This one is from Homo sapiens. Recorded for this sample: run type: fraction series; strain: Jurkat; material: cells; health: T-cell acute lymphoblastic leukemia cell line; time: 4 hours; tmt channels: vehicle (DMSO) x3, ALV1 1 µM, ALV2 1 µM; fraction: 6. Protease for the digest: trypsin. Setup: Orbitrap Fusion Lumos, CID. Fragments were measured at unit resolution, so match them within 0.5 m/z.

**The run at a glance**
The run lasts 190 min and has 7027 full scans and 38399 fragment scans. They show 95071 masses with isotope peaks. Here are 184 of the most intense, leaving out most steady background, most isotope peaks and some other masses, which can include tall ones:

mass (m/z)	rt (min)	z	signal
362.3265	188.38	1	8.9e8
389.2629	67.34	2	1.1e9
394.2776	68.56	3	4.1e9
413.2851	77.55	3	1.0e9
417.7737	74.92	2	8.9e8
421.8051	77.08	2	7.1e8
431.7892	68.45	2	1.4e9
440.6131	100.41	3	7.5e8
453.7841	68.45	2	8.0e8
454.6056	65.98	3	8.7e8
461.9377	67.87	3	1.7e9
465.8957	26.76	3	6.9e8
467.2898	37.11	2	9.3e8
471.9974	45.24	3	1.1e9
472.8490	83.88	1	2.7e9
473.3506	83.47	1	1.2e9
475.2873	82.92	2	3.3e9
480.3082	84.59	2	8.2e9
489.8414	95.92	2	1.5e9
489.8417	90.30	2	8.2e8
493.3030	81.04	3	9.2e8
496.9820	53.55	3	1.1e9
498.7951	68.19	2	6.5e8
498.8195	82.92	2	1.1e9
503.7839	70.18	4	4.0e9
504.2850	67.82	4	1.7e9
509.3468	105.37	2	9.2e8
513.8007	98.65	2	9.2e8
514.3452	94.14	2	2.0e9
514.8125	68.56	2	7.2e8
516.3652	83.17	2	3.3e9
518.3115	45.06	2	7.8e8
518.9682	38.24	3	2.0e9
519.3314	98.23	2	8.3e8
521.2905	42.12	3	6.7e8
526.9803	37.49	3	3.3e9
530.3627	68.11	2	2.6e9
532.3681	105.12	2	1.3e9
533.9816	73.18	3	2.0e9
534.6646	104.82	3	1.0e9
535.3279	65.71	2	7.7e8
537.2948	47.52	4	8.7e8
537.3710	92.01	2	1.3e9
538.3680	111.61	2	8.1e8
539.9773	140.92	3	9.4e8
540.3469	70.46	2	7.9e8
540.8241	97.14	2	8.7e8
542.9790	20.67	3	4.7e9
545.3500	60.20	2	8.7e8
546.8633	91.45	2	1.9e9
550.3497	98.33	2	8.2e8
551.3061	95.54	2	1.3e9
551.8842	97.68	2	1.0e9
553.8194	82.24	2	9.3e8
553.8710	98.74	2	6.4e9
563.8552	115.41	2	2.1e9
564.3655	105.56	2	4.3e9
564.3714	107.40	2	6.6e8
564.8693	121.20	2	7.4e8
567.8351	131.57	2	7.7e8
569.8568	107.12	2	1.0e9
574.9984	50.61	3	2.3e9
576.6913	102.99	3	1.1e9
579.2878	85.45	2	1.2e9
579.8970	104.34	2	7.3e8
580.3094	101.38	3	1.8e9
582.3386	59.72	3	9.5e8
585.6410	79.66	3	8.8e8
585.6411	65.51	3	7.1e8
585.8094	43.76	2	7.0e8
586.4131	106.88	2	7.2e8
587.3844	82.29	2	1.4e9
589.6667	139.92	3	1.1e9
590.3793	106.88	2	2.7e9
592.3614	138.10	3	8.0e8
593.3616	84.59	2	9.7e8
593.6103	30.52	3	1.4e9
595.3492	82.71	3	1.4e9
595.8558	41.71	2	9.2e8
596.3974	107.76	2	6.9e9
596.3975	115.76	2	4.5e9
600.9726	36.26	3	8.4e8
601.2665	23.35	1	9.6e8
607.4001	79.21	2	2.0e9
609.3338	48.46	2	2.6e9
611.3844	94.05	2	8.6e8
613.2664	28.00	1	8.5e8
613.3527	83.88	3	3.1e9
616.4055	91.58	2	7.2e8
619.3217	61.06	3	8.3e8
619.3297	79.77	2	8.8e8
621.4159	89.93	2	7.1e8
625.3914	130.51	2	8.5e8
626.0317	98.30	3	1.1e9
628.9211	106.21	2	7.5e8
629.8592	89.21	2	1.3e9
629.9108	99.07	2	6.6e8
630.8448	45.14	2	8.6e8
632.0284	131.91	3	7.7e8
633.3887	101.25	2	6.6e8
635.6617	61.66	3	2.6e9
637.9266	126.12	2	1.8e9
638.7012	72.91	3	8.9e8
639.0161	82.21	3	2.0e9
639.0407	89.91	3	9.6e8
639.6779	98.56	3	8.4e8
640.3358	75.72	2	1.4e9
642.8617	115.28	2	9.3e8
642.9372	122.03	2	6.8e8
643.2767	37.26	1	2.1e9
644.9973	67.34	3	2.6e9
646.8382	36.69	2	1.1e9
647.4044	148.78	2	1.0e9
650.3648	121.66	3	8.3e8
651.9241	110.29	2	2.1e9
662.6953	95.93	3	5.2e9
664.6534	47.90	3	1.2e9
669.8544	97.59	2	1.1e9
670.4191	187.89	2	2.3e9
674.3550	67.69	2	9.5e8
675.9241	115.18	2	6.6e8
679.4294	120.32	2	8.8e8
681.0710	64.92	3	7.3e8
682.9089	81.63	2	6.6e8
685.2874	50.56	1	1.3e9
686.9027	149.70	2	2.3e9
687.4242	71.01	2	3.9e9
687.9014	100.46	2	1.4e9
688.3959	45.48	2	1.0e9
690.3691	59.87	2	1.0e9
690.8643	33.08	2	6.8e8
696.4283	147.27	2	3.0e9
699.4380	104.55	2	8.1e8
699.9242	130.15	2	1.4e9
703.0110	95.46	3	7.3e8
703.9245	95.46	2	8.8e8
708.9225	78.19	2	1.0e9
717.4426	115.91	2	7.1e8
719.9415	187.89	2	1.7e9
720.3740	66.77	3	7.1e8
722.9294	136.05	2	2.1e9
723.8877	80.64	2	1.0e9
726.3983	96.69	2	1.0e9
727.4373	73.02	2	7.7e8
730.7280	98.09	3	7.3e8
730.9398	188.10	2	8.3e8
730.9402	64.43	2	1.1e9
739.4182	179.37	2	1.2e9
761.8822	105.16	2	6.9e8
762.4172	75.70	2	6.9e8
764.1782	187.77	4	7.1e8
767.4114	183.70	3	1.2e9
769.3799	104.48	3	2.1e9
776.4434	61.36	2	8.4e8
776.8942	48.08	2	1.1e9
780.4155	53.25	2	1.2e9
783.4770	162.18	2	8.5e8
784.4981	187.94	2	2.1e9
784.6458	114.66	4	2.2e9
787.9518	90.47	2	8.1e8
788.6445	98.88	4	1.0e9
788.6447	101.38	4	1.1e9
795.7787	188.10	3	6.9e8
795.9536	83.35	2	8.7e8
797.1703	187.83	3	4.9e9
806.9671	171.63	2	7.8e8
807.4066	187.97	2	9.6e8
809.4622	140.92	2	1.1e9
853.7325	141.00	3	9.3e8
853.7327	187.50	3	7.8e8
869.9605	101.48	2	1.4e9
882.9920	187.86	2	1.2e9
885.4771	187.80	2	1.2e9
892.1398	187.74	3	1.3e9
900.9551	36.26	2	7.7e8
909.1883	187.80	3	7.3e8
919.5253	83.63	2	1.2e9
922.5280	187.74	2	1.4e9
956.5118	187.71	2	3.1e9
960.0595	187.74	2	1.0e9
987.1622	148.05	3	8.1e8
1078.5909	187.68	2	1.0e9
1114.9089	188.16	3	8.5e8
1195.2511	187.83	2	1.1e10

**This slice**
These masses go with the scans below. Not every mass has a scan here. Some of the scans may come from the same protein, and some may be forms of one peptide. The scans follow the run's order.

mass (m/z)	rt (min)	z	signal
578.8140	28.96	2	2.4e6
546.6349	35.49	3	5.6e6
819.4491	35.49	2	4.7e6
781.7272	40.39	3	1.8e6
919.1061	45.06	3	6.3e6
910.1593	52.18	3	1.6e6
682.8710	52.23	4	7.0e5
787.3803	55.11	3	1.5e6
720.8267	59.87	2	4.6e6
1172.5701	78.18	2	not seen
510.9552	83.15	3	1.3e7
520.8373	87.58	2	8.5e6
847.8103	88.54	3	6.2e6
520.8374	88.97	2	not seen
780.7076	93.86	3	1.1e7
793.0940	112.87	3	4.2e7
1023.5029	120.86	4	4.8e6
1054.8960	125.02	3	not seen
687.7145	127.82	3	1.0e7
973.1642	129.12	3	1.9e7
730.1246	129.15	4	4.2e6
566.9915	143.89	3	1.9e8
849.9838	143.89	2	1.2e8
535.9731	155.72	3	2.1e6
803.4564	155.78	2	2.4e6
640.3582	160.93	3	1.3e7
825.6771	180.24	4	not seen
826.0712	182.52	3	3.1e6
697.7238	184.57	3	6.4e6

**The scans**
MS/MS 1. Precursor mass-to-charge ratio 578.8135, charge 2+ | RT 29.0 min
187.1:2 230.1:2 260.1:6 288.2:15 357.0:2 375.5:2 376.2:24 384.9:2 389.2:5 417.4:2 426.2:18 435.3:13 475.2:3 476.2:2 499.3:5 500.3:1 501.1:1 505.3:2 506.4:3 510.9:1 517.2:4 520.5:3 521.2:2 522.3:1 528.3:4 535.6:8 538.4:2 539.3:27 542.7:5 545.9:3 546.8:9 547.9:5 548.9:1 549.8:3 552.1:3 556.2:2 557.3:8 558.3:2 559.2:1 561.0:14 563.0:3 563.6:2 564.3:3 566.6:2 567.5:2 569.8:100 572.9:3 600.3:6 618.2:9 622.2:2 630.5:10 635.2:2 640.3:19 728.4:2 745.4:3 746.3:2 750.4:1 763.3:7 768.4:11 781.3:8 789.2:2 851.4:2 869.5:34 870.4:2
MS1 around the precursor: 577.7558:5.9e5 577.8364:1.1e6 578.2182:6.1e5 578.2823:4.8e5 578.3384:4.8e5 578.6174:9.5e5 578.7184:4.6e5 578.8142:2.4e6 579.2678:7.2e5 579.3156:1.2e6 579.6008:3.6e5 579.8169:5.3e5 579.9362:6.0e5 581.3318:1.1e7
Interpreted peaks:
376.2: y1 +K(tmt)
539.3: y2 +Y
640.3: y3 +T
768.4: y4 +Q
869.5: y5 +T
435.3: y5++
528.3: y6++ +W
288.2: b2 +TW
389.2: b3 +T
517.2: b4 +Q
618.2: b5 +T
781.3: b6 +Y
426.2: y5-H2O++
499.3: b4-H2O
600.3: b5-H2O
763.3: b6-H2O
260.1: a2
569.8: prec-H2O++
500.3: b4-H2O 13C
870.4: y5 13C
First choice: TWTQTYK(tmt)
Probability: 0.99
Other candidates: n/a
From: DNA topoisomerase 2-alpha (TOP2A, P11388)

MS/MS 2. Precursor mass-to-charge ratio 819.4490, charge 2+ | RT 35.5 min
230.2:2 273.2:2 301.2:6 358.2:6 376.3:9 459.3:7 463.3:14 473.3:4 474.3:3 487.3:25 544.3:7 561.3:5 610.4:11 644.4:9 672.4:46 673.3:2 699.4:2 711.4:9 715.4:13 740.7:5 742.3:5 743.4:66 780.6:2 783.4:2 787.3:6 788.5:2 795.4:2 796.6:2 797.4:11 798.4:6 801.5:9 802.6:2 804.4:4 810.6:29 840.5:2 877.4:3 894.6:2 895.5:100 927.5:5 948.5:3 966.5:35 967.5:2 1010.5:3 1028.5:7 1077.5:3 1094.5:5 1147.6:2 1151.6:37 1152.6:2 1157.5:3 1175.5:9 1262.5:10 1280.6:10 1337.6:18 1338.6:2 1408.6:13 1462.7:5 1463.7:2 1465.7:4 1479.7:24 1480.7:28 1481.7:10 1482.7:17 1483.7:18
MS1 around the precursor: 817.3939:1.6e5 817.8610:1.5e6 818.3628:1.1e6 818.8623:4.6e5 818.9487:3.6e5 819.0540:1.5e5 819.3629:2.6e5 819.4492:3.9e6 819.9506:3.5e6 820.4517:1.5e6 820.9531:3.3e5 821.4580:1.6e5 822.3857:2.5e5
Interpreted peaks:
376.3: y1 +K(tmt)
463.3: y2 +S
610.4: y3 +F
711.4: y4 +T
798.4: y5 +S
895.5: y6 +P
966.5: y7 +A
1094.5: y8 +Q
1151.6: y9 +G
1280.6: y10 +E
1337.6: y11 +G
301.2: b1 +(tmt)-A
487.3: b3 +GE
544.3: b4 +G
672.4: b5 +Q
743.4: b6 +A
840.5: b7 +P
927.5: b8 +S
1028.5: b9 +T
1175.5: b10 +F
1262.5: b11 +S
877.4: y6-H2O
948.5: y7-H2O
1077.5: y8-NH3
1010.5: b9-H2O
1157.5: b10-H2O
273.2: a1
459.3: a3
644.4: a5
715.4: a6
1147.6: a10
810.6: prec-H2O++
673.3: b5 13C
967.5: y7 13C
1152.6: y9 13C
1338.6: y11 13C
First choice: (tmt)-AGEGQAPSTFSK(tmt)
Probability: 0.99
Other candidates: n/a
From: Lysine-specific demethylase 4B (KDM4B, O94953)

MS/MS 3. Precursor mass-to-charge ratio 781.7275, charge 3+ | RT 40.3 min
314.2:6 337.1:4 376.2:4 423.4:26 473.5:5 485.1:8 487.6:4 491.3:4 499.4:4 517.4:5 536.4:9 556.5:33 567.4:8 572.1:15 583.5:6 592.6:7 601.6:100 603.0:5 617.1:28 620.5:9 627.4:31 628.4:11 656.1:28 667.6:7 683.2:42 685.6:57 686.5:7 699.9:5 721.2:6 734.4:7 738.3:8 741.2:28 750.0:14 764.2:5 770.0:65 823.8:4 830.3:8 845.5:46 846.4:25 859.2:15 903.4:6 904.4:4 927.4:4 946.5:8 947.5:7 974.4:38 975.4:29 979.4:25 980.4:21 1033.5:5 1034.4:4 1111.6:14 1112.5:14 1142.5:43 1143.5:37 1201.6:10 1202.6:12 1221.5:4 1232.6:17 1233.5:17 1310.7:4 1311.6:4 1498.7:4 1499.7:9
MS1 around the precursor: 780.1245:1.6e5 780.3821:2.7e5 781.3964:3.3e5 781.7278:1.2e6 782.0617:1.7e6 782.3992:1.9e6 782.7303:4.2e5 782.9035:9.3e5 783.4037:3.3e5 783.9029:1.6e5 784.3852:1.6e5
Interpreted peaks:
376.2: y1 +K(tmt)
491.3: y2 +D
845.5: y5 +PQE
423.4: y5++
946.5: y6 +T
1033.5: y7 +S
1201.6: y9 +PA
601.6: y9++
685.6: y11++ +PA
721.2: y12++ +A
903.4: b7
974.4: b8 +A
536.4: b9++ +P
1142.5: b10 +A
572.1: b10++
1310.7: b12 +PA
656.1: b12++
1498.7: b14 +ST
750.0: b14++
1221.5: b11-H2O
620.5: b11++ or y3
846.4: y5 13C
904.4: b7 13C
975.4: b8 13C
1034.4: y7 13C
1143.5: b10 13C
1311.6: b12 13C
First choice: (tmt)-SLN(deam)GGDEAPAPASTPQEDK(tmt)
Probability: 0.95
Other candidates: n/a
From: Differentially expressed in FDCP 6 homolog (DEF6, Q9H4E7)

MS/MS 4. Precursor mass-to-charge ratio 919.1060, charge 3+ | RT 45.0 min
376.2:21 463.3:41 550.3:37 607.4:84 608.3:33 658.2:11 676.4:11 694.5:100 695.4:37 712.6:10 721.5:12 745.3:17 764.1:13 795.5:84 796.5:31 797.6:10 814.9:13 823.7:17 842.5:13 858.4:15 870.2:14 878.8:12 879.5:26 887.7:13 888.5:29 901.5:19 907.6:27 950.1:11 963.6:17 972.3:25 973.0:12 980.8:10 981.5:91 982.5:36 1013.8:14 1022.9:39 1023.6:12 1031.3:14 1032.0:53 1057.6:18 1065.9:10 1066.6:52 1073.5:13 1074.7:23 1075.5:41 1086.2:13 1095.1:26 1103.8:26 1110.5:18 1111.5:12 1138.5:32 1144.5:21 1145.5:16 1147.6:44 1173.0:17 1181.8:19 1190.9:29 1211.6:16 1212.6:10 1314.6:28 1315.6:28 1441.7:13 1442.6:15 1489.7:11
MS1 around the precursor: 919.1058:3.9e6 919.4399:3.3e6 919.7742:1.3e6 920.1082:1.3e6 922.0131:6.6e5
Interpreted peaks:
376.2: y1 +K(tmt)
463.3: y2 +S
550.3: y3 +S
607.4: y4 +G
694.5: y5 +S
795.5: y6 +T
981.5: y7 +W
1110.5: y8 +E
1211.6: y9 +T
1441.7: y11 +TE
721.5: y11++
1031.3: y17++
1074.7: y18++ +S
1138.5: y19++ +Q
858.4: b7
1073.5: b9 +SQ
1144.5: b10 +A
1314.6: b12 +GI
658.2: b12++
823.7: b15++ +TET
980.8: b17++ +EW
1103.8: b20++ +TSG
676.4: y5-H2O
796.5: y6 13C
982.5: y7 13C
1111.5: y8 13C
1145.5: b10 13C
1212.6: y9 13C
1315.6: b12 13C
First choice: VEHNQSYSQAGITETEWTSGSSK(tmt)
Probability: 0.99
Other candidates: n/a
From: Lamina-associated polypeptide 2, isoforms beta/gamma (TMPO, P42167)

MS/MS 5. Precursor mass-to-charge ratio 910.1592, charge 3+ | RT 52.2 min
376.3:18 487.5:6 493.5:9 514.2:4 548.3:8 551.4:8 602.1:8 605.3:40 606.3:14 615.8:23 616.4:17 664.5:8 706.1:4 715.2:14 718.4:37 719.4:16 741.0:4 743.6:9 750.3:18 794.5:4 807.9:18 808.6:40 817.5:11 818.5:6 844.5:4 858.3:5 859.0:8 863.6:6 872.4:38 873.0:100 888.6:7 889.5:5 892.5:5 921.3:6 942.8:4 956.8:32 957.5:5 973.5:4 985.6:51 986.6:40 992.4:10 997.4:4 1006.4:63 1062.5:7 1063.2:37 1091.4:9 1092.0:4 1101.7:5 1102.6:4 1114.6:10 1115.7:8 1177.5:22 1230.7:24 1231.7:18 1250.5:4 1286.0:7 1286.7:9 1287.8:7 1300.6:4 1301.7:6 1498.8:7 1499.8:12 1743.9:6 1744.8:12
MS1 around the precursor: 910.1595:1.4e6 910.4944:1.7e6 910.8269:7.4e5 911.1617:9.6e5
Interpreted peaks:
376.3: y1 +K(tmt)
548.3: y3 +GD
605.3: y4 +G
718.4: y5 +L
817.5: y6 +V
888.6: y7 +A
985.6: y8 +P
493.5: y8++
1114.6: y9 +E
1300.6: y11 +GE
1498.8: y13 +PT
750.3: y13++
942.8: y16++ +EQE
844.5: b3 +(tmt)-K(tmt)QE
973.5: b4 +E
487.5: b4++
1101.7: b5 +Q
551.4: b5++
1230.7: b6 +E
615.8: b6++
664.5: b7++ +P
715.2: b8++ +T
743.6: b9++ +G
807.9: b10++ +E
1743.9: b11 +E
872.4: b11++
956.8: b13++ +PA
1006.4: b14++ +V
1091.4: b16++ +LG
1177.5: b18++ +GD
741.0: y13-H2O++
863.6: b11-H2O++
606.3: y4 13C
719.4: y5 13C
818.5: y6 13C
889.5: y7 13C
986.6: y8 13C
1102.6: b5 13C
1115.7: y9 13C
1231.7: b6 13C
First choice: (tmt)-K(tmt)QEEQEPTGEEPAVLGGDK(tmt)
Probability: 0.99
Other candidates: n/a
From: DNA oxidative demethylase ALKBH2 (ALKBH2, Q6NS38)

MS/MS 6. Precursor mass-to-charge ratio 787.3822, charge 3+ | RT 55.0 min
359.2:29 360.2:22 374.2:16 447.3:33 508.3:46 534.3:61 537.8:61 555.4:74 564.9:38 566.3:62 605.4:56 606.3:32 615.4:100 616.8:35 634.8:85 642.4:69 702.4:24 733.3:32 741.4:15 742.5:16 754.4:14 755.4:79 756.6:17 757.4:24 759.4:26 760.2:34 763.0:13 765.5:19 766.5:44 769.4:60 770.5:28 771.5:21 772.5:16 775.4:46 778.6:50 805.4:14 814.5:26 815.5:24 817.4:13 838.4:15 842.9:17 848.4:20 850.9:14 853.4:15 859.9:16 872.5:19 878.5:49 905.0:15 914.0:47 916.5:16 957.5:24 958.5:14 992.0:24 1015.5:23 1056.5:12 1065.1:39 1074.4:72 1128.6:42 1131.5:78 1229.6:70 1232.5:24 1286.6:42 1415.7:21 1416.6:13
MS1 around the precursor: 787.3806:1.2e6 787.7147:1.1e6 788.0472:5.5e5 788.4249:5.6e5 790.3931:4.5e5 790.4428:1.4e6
Interpreted peaks:
360.2: y4
447.3: y5 +S
534.3: y6 +S
605.4: y7 +A
733.3: y9 +GA
848.4: y10 +D
1074.4: y12 +PE
537.8: y12++
1131.5: y13 +G
566.3: y13++
1232.5: y14 +T
616.8: y14++
859.9: y18++
359.2: b1 +(tmt)-E
555.4: b3 +PV
642.4: b4 +S
1015.5: b7 +PM(ox)E
1128.6: b8 +L
1229.6: b9 +T
1286.6: b10 +G
814.5: b13++ +PED
842.9: b14++ +G
878.5: b15++ +A
914.0: b16++ +A
957.5: b17++ +S
1065.1: b20++ +SGA
850.9: y18-H2O++
805.4: b13-H2O++
905.0: b16-H2O++
992.0: b18-H2O++
First choice: (tmt)-EPVSPM(ox)ELTGPEDGAASSGAGR
Probability: 0.99
Other candidates: n/a
From: Lysine-specific demethylase 4B (KDM4B, O94953)

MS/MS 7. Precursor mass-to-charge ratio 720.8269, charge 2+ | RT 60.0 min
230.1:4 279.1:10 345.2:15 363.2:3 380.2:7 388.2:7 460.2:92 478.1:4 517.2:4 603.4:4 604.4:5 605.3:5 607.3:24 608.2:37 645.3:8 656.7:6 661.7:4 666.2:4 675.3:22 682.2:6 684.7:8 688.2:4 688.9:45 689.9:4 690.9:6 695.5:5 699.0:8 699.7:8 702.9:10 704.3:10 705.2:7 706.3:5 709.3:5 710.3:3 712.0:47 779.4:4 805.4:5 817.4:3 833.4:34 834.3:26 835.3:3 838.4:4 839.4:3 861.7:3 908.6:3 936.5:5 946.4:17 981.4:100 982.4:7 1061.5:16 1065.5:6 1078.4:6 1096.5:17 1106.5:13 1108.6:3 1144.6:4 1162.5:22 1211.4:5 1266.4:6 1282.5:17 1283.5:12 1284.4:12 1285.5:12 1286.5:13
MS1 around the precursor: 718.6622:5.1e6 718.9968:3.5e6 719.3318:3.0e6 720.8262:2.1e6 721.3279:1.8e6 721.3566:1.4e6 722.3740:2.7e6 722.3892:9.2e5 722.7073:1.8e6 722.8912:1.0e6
Interpreted peaks:
608.2: y4
834.3: y6 +PE
981.4: y7 +F
1096.5: y8 +D
345.2: b1 +(tmt)-D
460.2: b2 +D
607.3: b3 +F
704.3: b4 +P
833.4: b5 +E
946.4: b6 +L
1106.5: b7 +C(cam)
1266.4: b8 +C(cam)
478.1: y3-NH3
817.4: y6-NH3
1078.4: y8-H2O
805.4: a5
712.0: prec-H2O++
835.3: y6 13C
982.4: y7 13C
First choice: (tmt)-DDFPELC(cam)C(cam)R
Probability: 0.99
Other candidates: n/a
From: Serine/threonine-protein kinase ATR (ATR, Q13535)

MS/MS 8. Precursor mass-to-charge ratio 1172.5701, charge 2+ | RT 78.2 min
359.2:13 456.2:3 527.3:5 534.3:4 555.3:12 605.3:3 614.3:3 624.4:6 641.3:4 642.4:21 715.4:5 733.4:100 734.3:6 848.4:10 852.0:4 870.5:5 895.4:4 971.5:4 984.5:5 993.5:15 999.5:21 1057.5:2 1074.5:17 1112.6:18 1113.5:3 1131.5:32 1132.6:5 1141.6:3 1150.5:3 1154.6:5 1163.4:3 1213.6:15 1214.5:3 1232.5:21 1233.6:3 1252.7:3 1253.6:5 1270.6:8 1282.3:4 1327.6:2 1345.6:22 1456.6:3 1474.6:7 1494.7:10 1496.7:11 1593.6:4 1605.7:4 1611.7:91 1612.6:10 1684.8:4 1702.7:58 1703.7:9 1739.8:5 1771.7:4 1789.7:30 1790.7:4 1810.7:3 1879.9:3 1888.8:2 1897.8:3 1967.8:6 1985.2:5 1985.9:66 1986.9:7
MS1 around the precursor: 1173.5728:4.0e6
Against scan 6, this peptide measures about 16.00 Da lighter. Shared peaks include scan 6's b4, y6, y7, y9, y10, y12, y13 and y14. Shifted by that mass, divided by the ion's charge: scan 6's b7 to 999.5, b8 to 1112.6, b9 to 1213.6, b10 to 1270.6, y18++ to 852.0.
Interpreted peaks:
534.3: y6
605.3: y7 +A
733.4: y9 +GA
848.4: y10 +D
1074.5: y12 +PE
1131.5: y13 +G
1232.5: y14 +T
1345.6: y15 +L
1474.6: y16 +E
1605.7: y17 +M
1702.7: y18 +P
852.0: y18++
1789.7: y19 +S
895.4: y19++
1888.8: y20 +V
1985.9: y21 +P
993.5: y21++
359.2: b1 +(tmt)-E
456.2: b2 +P
555.3: b3 +V
642.4: b4 +S
870.5: b6 +PM
999.5: b7 +E
1112.6: b8 +L
1213.6: b9 +T
1270.6: b10 +G
1496.7: b12 +PE
1611.7: b13 +D
1739.8: b15 +GA
1810.7: b16 +A
1897.8: b17 +S
715.4: y9-H2O
1057.5: y12-NH3
1327.6: y15-H2O
1456.6: y16-H2O
1684.8: y18-H2O
1771.7: y19-H2O
624.4: b4-H2O
1252.7: b10-H2O
1253.6: b10-NH3
1593.6: b13-H2O
1879.9: b17-H2O
527.3: a3
614.3: a4
971.5: a7
1163.4: prec-H2O++
734.3: y9 13C
1132.6: y13 13C
1233.6: y14 13C
1612.6: b13 13C
1703.7: y18 13C
1790.7: y19 13C
1986.9: y21 13C
First choice: (tmt)-EPVSPMELTGPEDGAASSGAGR
Probability: 0.99
Other candidates: n/a
From: Lysine-specific demethylase 4B (KDM4B, O94953)

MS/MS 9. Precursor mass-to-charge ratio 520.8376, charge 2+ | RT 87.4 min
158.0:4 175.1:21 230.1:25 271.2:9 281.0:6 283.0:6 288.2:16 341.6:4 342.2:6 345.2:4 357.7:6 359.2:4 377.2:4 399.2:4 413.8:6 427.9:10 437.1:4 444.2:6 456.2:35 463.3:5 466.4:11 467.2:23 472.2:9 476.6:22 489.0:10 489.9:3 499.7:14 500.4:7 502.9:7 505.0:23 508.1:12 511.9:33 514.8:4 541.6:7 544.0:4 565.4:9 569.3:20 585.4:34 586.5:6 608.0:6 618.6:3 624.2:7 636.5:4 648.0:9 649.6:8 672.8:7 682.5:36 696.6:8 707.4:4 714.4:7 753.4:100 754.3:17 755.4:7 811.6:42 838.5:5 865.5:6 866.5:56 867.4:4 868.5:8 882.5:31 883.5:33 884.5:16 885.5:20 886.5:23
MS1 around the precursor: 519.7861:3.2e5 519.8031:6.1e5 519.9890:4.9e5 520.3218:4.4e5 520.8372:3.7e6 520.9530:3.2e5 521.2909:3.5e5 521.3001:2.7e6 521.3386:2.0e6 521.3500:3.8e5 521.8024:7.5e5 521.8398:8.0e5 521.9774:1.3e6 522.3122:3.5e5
Interpreted peaks:
175.1: y1 +R
288.2: y2 +I
359.2: y3 +A
472.2: y4 +L
585.4: y5 +L
714.4: y6 +E
357.7: y6++
456.2: b2 +(tmt)-PE
569.3: b3 +L
682.5: b4 +L
753.4: b5 +A
866.5: b6 +I
271.2: y2-NH3
342.2: y3-NH3
511.9: prec-H2O++
586.5: y5 13C
754.3: b5 13C
867.4: b6 13C
First choice: (tmt)-PELLAIR
Probability: 0.90
Other candidates: n/a

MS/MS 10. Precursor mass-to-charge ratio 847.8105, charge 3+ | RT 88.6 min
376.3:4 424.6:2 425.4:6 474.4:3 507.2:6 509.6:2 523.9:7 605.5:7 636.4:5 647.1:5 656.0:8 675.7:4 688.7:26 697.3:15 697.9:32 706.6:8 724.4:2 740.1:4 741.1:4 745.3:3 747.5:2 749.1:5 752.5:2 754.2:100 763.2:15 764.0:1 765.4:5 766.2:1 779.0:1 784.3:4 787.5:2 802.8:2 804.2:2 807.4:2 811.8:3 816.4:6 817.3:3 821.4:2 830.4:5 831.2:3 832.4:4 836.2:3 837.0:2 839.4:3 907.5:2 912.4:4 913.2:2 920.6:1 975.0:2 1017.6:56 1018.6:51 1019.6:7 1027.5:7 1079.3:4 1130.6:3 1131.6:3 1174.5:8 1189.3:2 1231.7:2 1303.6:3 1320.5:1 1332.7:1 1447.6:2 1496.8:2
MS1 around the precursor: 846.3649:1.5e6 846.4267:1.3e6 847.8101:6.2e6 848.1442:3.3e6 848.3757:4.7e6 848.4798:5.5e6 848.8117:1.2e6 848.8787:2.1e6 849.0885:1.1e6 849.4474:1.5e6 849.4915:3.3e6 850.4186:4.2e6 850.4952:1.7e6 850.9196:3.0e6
Interpreted peaks:
1017.6: y10
1130.6: y11 +L
1231.7: y12 +T
1332.7: y13 +T
474.4: b7++
523.9: b8++ +V
605.5: b9++ +Y
656.0: b10++ +T
706.6: b11++ +T
763.2: b12++ +L
1079.3: b19++
830.4: b6-H2O
697.3: b11-H2O++
754.2: b12-H2O++
First choice: (tmt)-APANHQVVYTTLPAPPAQAPLR
Probability: 0.99
Other candidates: n/a
From: Activating transcription factor 7-interacting protein 1 (ATF7IP, Q6VMQ6)

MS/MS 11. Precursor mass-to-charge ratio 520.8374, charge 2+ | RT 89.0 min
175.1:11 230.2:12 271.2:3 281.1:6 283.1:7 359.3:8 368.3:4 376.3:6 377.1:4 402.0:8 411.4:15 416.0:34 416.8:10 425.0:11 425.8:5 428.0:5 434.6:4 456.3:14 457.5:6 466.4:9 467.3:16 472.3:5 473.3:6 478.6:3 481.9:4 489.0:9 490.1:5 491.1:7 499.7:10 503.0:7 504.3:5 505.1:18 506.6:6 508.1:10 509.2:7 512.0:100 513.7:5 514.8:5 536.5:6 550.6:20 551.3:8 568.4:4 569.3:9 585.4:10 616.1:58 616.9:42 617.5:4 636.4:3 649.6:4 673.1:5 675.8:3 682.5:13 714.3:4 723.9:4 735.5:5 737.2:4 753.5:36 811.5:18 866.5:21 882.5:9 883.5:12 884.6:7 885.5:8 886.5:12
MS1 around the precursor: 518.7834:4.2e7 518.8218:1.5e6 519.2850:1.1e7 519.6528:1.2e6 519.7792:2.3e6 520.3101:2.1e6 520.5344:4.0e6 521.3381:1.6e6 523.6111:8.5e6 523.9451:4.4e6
Same precursor as scan 9, but 2 min later. The peaks in common include that scan's b4, b5, b6, y1, y3, y4, y5 and y6.
Interpreted peaks:
175.1: y1 +R
359.3: y3 +AI
472.3: y4 +L
585.4: y5 +L
714.3: y6 +E
456.3: b2 +(tmt)-PE
569.3: b3 +L
682.5: b4 +L
753.5: b5 +A
866.5: b6 +I
271.2: y2-NH3
568.4: y5-NH3
551.3: b3-H2O
735.5: b5-H2O
512.0: prec-H2O++
First choice: (tmt)-PELLAIR
Probability: 0.85
Other candidates: n/a

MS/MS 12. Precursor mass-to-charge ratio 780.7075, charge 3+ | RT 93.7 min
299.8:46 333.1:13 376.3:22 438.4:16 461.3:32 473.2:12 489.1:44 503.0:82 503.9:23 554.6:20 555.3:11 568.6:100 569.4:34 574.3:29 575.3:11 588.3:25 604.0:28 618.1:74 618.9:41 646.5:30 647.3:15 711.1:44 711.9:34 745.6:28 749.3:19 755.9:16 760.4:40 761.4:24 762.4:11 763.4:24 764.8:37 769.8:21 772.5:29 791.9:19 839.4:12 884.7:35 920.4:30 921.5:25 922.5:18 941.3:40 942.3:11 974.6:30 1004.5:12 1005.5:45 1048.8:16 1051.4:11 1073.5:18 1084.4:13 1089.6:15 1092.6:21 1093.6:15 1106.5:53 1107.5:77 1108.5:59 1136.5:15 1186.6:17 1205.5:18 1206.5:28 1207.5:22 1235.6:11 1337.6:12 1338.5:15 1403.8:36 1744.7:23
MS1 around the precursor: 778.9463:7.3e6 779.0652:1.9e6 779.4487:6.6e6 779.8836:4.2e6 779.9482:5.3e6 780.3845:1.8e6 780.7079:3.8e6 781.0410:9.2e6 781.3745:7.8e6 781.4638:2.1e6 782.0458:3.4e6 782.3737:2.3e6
Interpreted peaks:
333.1: y3 +SAR
461.3: y4 +Q
574.3: y5 +L
760.4: y6 +W
920.4: y7 +C(cam)
1106.5: y9 +GE
1205.5: y10 +V
299.8: b3++ +(tmt)-RPD
438.4: b5++ +YN
1004.5: b6 +E
503.0: b6++
568.6: b7++ +M
618.1: b8++ +V
646.5: b9++ +G
711.1: b10++ +E
575.3: y5 13C
First choice: (tmt)-RPDYNEMVGEC(cam)WLQSAR
Probability: 0.99
Other candidates: n/a
From: Serine/threonine-protein kinase ATR (ATR, Q13535)

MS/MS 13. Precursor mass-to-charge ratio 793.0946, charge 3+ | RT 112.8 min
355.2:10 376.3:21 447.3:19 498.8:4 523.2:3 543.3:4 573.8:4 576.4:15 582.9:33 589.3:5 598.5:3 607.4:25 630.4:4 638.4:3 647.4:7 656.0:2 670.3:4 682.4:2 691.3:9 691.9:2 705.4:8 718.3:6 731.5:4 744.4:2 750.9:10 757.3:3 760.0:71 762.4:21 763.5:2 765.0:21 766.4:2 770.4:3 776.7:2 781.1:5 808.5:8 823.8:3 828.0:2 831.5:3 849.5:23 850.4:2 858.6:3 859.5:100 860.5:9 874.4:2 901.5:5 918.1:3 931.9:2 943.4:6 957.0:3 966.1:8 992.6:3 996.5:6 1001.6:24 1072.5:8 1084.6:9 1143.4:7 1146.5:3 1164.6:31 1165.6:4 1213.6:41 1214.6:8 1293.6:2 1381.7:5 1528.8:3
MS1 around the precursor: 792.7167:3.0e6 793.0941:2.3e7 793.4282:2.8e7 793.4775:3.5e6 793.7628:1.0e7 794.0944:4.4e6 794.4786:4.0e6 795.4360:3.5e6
Interpreted peaks:
376.3: y1 +K(tmt)
447.3: y2 +A
576.4: y3 +E
705.4: y4 +E
762.4: y5 +G
849.5: y6 +S
996.5: y7 +F
498.8: y7++
1164.6: y9 +PA
582.9: y9++
1293.6: y10 +E
760.0: y12++ +PQ
874.4: y15++ +TGA
918.1: y16++ +S
630.4: b4
731.5: b5 +T
859.5: b7 +GA
1084.6: b9 +PQ
1213.6: b10 +E
607.4: b10++
656.0: b11++ +P
1381.7: b12 +A
691.3: b12++
1528.8: b13 +F
765.0: b13++
808.5: b14++ +S
901.5: b16++ +GE
1001.6: b18++ +EA
744.4: y5-H2O
573.8: y9-H2O++
638.4: y10-H2O++
750.9: y12-H2O++
770.4: b6-H2O
828.0: b15-H2O++
957.0: b17-H2O++
992.6: b18-H2O++
763.5: y5 13C
850.4: y6 13C
860.5: b7 13C
1165.6: y9 13C
1214.6: b10 13C
First choice: (tmt)-LSLSTGAPQEPAFSGEEAK(tmt)
Probability: 0.99
Other candidates: n/a
From: Lysine-specific demethylase 4B (KDM4B, O94953)

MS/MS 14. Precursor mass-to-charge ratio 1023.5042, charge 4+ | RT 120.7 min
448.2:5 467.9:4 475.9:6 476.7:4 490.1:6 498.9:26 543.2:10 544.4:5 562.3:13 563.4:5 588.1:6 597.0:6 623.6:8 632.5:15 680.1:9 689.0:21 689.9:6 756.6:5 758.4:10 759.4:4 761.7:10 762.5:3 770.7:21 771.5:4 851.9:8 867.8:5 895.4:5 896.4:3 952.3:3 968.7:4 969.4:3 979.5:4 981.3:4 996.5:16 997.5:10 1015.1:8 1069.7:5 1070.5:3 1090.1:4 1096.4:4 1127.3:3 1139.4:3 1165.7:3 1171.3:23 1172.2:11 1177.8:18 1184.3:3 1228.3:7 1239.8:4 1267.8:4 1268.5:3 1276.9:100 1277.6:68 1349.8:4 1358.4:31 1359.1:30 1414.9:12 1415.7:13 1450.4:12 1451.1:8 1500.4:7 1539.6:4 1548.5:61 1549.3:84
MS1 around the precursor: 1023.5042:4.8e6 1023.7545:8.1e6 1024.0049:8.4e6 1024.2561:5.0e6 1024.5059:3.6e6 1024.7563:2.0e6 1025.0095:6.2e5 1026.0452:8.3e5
Interpreted peaks:
562.3: y2 +WK(tmt)
1069.7: y13++
1127.3: y14++ +D
1228.3: y16++ +DS
1276.9: y17++ +P
1358.4: y18++ +Y
1414.9: y19++ +L
1450.4: y20++ +A
1548.5: y22++ +PV
543.2: b3 +(tmt)-TPD
758.4: b5 +TN
895.4: b6 +H
448.2: b6++
996.5: b7 +T
498.9: b7++
597.0: b9++ +PV
632.5: b10++ +A
689.0: b11++ +L
770.7: b12++ +Y
979.5: b7-NH3
680.1: b11-H2O++
851.9: b19+++ or y17+++
563.4: y2 13C
759.4: b5 13C
896.4: b6 13C
997.5: b7 13C
First choice: (tmt)-TPDTNHTPVALYPDSDLEK(tmt)EEEESEEDWK(tmt)
Probability: 0.99
Other candidates: n/a
From: NF-kappa-B inhibitor beta (NFKBIB, Q15653)

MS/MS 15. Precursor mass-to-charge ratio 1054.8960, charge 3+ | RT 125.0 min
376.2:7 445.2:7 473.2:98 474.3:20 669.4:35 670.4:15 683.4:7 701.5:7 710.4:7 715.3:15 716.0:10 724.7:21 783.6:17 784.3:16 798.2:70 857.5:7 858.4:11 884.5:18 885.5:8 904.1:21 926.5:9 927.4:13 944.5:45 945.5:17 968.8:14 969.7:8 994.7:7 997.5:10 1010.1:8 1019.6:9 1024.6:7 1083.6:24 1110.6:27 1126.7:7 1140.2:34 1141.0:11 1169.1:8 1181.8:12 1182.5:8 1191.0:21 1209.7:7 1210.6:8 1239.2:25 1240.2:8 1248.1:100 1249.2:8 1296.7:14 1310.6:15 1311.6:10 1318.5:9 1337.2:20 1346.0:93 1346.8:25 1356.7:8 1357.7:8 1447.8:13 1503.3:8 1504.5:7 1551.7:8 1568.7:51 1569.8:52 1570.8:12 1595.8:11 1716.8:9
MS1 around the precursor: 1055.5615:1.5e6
Interpreted peaks:
376.2: y1 +K(tmt)
669.4: y4 +PVP
783.6: y5 +N
884.5: y6 +T
997.5: y7 +I
1126.7: y8 +E
1356.7: y10 +ET
1568.7: y12 +PD
858.4: y13++ +F
683.4: b5
857.5: b7 +SS
944.5: b8 +S
1310.6: b12
1447.8: b13 +H
724.7: b13++
798.2: b14++ +F
904.1: b16++ +PD
1083.6: b19++ +ETE
1140.2: b20++ +I
1191.0: b21++ +T
1248.1: b22++ +N
1210.6: y9-NH3
1551.7: y12-NH3
926.5: b8-H2O
715.3: b13-H2O++
1010.1: b18-H2O++
1181.8: b21-H2O++
445.2: a3
473.2: y2 or b3
1110.6: a10 or y18++
1346.0: y23++ or b24++
670.4: y4 13C
885.5: y6 13C
945.5: b8 13C
1311.6: b12 13C
1357.7: y10 13C
1569.8: y12 13C
First choice: (tmt)-GSVPLSSSPPATHFPDETEITNPVPK(tmt)
Probability: 0.99
Other candidates: n/a
From: DNA topoisomerase 2-alpha (TOP2A, P11388)

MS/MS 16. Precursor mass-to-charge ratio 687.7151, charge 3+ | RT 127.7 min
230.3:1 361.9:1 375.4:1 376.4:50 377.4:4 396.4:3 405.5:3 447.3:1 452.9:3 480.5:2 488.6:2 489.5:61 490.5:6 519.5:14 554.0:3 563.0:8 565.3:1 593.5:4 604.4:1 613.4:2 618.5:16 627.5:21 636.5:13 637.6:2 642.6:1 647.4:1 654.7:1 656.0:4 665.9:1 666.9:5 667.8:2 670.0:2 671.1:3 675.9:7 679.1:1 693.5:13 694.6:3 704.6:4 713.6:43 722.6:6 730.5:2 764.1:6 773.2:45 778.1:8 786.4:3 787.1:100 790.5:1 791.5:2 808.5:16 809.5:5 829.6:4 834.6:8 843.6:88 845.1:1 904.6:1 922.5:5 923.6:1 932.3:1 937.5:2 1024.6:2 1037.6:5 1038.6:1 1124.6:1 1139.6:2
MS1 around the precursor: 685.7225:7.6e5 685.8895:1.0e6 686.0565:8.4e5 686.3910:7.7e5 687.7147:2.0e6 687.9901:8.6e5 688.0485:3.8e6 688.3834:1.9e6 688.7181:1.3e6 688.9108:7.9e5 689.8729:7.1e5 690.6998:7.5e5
Interpreted peaks:
376.4: y1 +K(tmt)
489.5: y2 +I
636.5: y3 +F
693.5: y4 +G
808.5: y5 +D
937.5: y6 +E
1024.6: y7 +S
1139.6: y8 +D
480.5: b2 +(tmt)-HI
593.5: b3 +L
722.6: b4 +E
922.5: b6 +SL
1037.6: b7 +D
519.5: b7++
563.0: b8++ +S
627.5: b9++ +E
713.6: b11++ +DG
787.1: b12++ +F
843.6: b13++ +I
554.0: b8-H2O++
675.9: b10-H2O++
778.1: b12-H2O++
834.6: b13-H2O++
377.4: y1 13C
490.5: y2 13C
637.6: y3 13C
923.6: b6 13C
1038.6: b7 13C
First choice: (tmt)-HILESLDSEDGFIK(tmt)
Probability: 0.99
Other candidates: n/a
From: Serine/threonine-protein kinase ATR (ATR, Q13535)

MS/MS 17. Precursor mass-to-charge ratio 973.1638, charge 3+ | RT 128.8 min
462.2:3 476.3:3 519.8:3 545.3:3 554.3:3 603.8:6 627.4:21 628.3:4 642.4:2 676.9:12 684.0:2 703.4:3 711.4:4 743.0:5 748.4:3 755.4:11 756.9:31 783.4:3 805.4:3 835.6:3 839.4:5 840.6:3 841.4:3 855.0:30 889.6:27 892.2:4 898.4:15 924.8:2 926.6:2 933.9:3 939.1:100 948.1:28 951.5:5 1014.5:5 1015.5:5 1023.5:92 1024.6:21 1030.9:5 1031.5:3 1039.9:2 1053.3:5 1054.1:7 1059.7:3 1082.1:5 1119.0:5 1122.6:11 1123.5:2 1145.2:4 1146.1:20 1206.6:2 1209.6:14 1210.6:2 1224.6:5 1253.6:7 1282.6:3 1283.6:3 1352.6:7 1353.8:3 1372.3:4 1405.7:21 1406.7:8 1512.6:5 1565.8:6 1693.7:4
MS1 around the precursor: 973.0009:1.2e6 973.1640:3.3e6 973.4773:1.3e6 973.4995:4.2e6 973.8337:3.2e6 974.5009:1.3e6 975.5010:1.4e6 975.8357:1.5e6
Interpreted peaks:
627.4: y5
839.4: y7 +PD
926.6: y8 +S
1023.5: y9 +P
1122.6: y10 +V
1209.6: y11 +S
1405.7: y13 +PV
703.4: y13++
1565.8: y14 +C(cam)
783.4: y14++
1693.7: y15 +Q
1082.1: y20++
755.4: b4
951.5: b6 +PV
476.3: b6++
519.8: b7++ +S
1224.6: b9 +SV
1352.6: b10 +Q
676.9: b10++
1512.6: b11 +C(cam)
756.9: b11++
805.4: b12++ +P
855.0: b13++ +V
898.4: b14++ +S
948.1: b15++ +V
1146.1: b19++
1372.3: b23++
1206.6: b9-H2O
889.6: b14-H2O++
939.1: b15-H2O++
628.3: y5 13C
840.6: y7 13C
1024.6: y9 13C
1123.5: y10 13C
1210.6: y11 13C
1353.8: b10 13C
1406.7: y13 13C
First choice: (tmt)-DLC(cam)HPVSSVQC(cam)PVSVPSPDPELLR
Probability: 0.99
Other candidates: n/a
From: Integrator complex assembly factor WDR73 (WDR73, Q6P4I2)

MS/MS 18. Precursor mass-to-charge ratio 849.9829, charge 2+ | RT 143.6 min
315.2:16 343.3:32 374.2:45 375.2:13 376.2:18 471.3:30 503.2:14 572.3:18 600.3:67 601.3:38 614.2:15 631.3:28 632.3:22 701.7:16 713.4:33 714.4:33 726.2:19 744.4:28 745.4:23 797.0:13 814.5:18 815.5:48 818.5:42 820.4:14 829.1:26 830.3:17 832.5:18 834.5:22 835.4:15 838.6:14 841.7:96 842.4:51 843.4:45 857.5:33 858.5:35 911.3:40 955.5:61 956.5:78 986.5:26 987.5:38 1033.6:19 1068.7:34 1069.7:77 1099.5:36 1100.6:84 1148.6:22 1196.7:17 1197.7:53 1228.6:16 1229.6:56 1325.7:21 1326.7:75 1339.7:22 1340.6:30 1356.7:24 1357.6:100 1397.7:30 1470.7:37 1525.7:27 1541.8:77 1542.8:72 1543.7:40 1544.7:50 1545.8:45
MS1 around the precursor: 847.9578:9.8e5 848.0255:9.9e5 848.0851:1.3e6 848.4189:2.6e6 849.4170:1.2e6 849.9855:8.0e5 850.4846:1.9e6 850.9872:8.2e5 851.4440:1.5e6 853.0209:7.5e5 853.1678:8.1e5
Interpreted peaks:
374.2: y3 +AQR
503.2: y4 +E
631.3: y5 +Q
744.4: y6 +L
857.5: y7 +L
986.5: y8 +E
1099.5: y9 +L
1228.6: y10 +E
1356.7: y11 +Q
343.3: b1 +(tmt)-L
471.3: b2 +Q
600.3: b3 +E
713.4: b4 +L
842.4: b5 +E
955.5: b6 +L
1068.7: b7 +L
1196.7: b8 +Q
1325.7: b9 +E
614.2: y5-NH3
1339.7: y11-NH3
315.2: a1
572.3: a3
814.5: a5
375.2: y3 13C
First choice: (tmt)-LQELELLQEAQR
Probability: 0.99
Other candidates: n/a
From: Differentially expressed in FDCP 6 homolog (DEF6, Q9H4E7)

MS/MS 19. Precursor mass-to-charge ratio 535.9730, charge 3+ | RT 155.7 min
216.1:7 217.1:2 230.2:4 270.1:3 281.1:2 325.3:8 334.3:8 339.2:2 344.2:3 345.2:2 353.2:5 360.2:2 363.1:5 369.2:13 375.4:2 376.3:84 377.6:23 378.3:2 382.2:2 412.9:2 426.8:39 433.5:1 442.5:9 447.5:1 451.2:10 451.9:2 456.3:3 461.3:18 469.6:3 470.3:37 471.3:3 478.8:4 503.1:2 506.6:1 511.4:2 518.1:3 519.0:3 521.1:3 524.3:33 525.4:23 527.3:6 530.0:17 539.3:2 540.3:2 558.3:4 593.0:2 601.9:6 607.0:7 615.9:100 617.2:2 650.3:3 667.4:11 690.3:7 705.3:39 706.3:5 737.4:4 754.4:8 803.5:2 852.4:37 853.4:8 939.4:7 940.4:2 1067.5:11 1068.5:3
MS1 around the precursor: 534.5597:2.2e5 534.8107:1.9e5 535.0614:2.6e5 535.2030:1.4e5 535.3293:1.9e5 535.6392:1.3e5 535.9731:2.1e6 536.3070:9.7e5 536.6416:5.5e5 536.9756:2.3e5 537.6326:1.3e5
Interpreted peaks:
376.3: y1 +K(tmt)
539.3: y2 +Y
270.1: y2++
667.4: y3 +Q
334.3: y3++
754.4: y4 +S
377.6: y4++
451.2: y5++ +F
558.3: b3 +(tmt)-LQS
705.3: b4 +F
353.2: b4++
852.4: b5 +F
426.8: b5++
939.4: b6 +S
470.3: b6++
1067.5: b7 +Q
615.9: b8++ +Y
650.3: y3-NH3
737.4: y4-NH3
344.2: b4-H2O++
461.3: b6-H2O++
369.2: y4-NH3++ or y4-H2O++
530.0: prec-H2O+++
706.3: b4 13C
853.4: b5 13C
940.4: b6 13C
1068.5: b7 13C
First choice: (tmt)-LQSFFSQYK(tmt)
Probability: 0.99
Other candidates: n/a
From: Serine/threonine-protein kinase ATR (ATR, Q13535)

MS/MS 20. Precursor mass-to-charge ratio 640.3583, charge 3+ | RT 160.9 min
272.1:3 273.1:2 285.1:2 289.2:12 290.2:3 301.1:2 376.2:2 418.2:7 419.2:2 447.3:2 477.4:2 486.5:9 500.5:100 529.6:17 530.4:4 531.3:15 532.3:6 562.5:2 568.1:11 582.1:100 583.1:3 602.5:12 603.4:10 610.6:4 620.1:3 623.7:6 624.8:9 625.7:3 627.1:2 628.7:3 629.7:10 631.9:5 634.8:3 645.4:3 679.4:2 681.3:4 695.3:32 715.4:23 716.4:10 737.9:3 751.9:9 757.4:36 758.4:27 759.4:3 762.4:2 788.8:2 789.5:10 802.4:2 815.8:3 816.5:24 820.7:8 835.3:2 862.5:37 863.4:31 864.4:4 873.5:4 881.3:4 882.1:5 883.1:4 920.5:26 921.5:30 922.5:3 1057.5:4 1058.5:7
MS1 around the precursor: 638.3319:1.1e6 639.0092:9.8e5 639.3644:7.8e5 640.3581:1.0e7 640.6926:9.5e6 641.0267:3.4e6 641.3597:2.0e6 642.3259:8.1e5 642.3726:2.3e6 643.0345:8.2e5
Interpreted peaks:
289.2: y2 +NR
418.2: y3 +E
757.4: y6 +LII
920.5: y7 +Y
529.6: y8++ +H
602.5: b4
715.4: b5 +I
862.5: b6 +F
500.5: b7++ +H
582.1: b8++ +Y
751.9: b11++ +LII
531.3: y4 or b3
695.3: y11++ or b10++
419.2: y3 13C
716.4: b5 13C
First choice: (tmt)-ETAAIFHYLIIENR
Probability: 0.99
Other candidates: n/a
From: Serine/threonine-protein kinase ATR (ATR, Q13535)

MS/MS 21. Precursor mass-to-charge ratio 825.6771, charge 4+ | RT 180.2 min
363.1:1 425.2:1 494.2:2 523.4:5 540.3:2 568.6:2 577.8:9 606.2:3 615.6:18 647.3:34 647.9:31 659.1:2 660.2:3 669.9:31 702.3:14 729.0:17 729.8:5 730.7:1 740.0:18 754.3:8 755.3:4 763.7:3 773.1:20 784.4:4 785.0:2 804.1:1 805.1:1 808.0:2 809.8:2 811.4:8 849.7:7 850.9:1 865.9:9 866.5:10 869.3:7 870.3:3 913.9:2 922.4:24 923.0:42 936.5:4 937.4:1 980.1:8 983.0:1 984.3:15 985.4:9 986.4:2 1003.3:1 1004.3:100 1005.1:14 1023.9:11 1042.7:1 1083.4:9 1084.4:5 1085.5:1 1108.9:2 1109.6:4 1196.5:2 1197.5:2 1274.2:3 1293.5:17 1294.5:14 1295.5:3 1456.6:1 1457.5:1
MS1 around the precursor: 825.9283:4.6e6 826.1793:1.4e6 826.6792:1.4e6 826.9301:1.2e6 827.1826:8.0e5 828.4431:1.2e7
Interpreted peaks: none made
First choice: unidentified

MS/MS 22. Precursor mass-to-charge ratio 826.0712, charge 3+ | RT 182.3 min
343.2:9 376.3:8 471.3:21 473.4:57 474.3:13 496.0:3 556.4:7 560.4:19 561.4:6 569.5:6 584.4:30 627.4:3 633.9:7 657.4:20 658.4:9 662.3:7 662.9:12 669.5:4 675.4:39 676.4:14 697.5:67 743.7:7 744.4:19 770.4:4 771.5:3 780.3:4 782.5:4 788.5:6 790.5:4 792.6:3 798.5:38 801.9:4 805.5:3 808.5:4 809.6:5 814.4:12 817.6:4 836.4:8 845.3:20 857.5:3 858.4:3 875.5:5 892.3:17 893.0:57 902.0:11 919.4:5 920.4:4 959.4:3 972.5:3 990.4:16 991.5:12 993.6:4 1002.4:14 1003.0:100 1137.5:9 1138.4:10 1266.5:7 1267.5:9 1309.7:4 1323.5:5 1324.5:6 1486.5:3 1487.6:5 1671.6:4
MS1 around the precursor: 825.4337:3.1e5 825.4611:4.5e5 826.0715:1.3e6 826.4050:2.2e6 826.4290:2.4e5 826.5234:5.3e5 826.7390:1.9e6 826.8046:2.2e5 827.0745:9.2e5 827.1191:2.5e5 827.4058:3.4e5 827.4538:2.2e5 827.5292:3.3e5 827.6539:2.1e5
Interpreted peaks:
376.3: y1 +K(tmt)
473.4: y2 +P
560.4: y3 +S
675.4: y4 +D
788.5: y5 +I
875.5: y6 +S
627.4: b3 +(tmt)-SYF
790.5: b4 +Y
919.4: b5 +E
1137.5: b7 +AF
1266.5: b8 +E
633.9: b8++
1323.5: b9 +G
662.3: b9++
845.3: b12++ +YDS
1002.4: b15++ +IDS
657.4: y4-H2O
857.5: y6-H2O
858.4: y6-NH3
892.3: b13-H2O++
990.4: b6 or y7
474.3: y2 13C
561.4: y3 13C
676.4: y4 13C
First choice: (tmt)-SYFYEAFEGYDSIDSPK(tmt)
Probability: 0.99
Other candidates: n/a
From: 26S proteasome non-ATPase regulatory subunit 11 (PSMD11, O00231)

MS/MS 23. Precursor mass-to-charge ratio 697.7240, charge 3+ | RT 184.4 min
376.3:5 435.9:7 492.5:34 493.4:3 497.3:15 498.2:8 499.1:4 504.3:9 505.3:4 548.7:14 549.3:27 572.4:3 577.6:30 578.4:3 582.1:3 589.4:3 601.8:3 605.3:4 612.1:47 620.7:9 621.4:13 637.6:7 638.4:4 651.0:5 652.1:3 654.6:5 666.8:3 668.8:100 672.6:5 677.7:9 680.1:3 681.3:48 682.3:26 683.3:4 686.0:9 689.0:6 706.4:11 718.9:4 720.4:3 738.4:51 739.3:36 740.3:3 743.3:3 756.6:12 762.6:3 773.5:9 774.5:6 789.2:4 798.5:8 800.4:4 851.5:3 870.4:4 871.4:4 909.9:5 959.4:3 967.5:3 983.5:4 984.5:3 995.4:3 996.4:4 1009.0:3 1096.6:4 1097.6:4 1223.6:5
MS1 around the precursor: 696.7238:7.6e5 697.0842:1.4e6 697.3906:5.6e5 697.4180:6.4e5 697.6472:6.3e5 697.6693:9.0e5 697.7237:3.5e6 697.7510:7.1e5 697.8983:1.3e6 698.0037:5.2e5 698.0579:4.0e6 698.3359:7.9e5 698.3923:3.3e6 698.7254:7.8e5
Interpreted peaks:
497.3: y5
681.3: y7 +PS
738.4: y8 +G
851.5: y9 +L
995.4: y11 +GS
870.4: b7
983.5: b8 +L
492.5: b8++
1096.6: b9 +L
548.7: b9++
577.6: b10++ +G
620.7: b11++ +S
677.7: b12++ +L
706.4: b13++ +G
720.4: y8-H2O
612.1: b11-H2O++
682.3: y7 13C
First choice: (tmt)-GPGGPFQLLGSLGPSPGPAR
Probability: 0.90
Other candidates: n/a
From: tRNA-splicing endonuclease subunit Sen54 (TSEN54, Q7Z6J9)

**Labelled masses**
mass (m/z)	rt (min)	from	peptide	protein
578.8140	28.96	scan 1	TWTQTYK(tmt)	TOP2A
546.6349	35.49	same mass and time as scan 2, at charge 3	(tmt)-AGEGQAPSTFSK(tmt)	KDM4B
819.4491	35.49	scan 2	(tmt)-AGEGQAPSTFSK(tmt)	KDM4B
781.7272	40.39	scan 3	(tmt)-SLN(deam)GGDEAPAPASTPQEDK(tmt)	DEF6
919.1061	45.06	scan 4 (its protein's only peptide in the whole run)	VEHNQSYSQAGITETEWTSGSSK(tmt)	TMPO (rests on one peptide)
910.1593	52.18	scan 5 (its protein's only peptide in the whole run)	(tmt)-K(tmt)QEEQEPTGEEPAVLGGDK(tmt)	ALKBH2 (rests on one peptide)
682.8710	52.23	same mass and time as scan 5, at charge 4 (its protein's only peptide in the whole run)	(tmt)-K(tmt)QEEQEPTGEEPAVLGGDK(tmt)	ALKBH2 (rests on one peptide)
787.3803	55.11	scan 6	(tmt)-EPVSPM(ox)ELTGPEDGAASSGAGR	KDM4B
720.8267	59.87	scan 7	(tmt)-DDFPELC(cam)C(cam)R	ATR
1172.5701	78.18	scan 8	(tmt)-EPVSPMELTGPEDGAASSGAGR	KDM4B
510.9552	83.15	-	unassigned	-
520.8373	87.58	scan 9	(tmt)-PELLAIR	-
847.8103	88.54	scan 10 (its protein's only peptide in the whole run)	(tmt)-APANHQVVYTTLPAPPAQAPLR	ATF7IP (rests on one peptide)
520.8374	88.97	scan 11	(tmt)-PELLAIR	-
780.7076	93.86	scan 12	(tmt)-RPDYNEMVGEC(cam)WLQSAR	ATR
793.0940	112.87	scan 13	(tmt)-LSLSTGAPQEPAFSGEEAK(tmt)	KDM4B
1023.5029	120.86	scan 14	(tmt)-TPDTNHTPVALYPDSDLEK(tmt)EEEESEEDWK(tmt)	NFKBIB
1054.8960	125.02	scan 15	(tmt)-GSVPLSSSPPATHFPDETEITNPVPK(tmt)	TOP2A
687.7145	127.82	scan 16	(tmt)-HILESLDSEDGFIK(tmt)	ATR
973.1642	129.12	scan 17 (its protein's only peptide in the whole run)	(tmt)-DLC(cam)HPVSSVQC(cam)PVSVPSPDPELLR	WDR73 (rests on one peptide)
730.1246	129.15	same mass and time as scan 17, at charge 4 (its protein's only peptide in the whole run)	(tmt)-DLC(cam)HPVSSVQC(cam)PVSVPSPDPELLR	WDR73 (rests on one peptide)
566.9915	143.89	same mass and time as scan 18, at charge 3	(tmt)-LQELELLQEAQR	DEF6
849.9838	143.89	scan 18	(tmt)-LQELELLQEAQR	DEF6
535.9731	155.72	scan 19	(tmt)-LQSFFSQYK(tmt)	ATR
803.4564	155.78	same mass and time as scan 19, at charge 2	(tmt)-LQSFFSQYK(tmt)	ATR
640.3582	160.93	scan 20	(tmt)-ETAAIFHYLIIENR	ATR
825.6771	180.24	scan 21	unassigned	-
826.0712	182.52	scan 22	(tmt)-SYFYEAFEGYDSIDSPK(tmt)	PSMD11
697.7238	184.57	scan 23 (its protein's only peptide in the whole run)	(tmt)-GPGGPFQLLGSLGPSPGPAR	TSEN54 (rests on one peptide)

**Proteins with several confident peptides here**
- Scans 1 and 15: 2 peptides of DNA topoisomerase 2-alpha (TOP2A, P11388). These scans cover residues 930-936 and 1386-1411 of its 1531 residues.
- Scans 2, 6, 8 and 13: 3 peptides of Lysine-specific demethylase 4B (KDM4B, O94953). These scans cover residues 563-584, 591-602 and 1038-1056 of its 1096 residues.
- Scans 3 and 18: 2 peptides of Differentially expressed in FDCP 6 homolog (DEF6, Q9H4E7). These scans cover residues 361-372 and 606-624 of its 631 residues.
- Scans 7, 12, 16, 19 and 20: 5 peptides of Serine/threonine-protein kinase ATR (ATR, Q13535). These scans cover residues 830-843, 922-930, 1186-1194, 1229-1242 and 1913-1929 of its 2644 residues.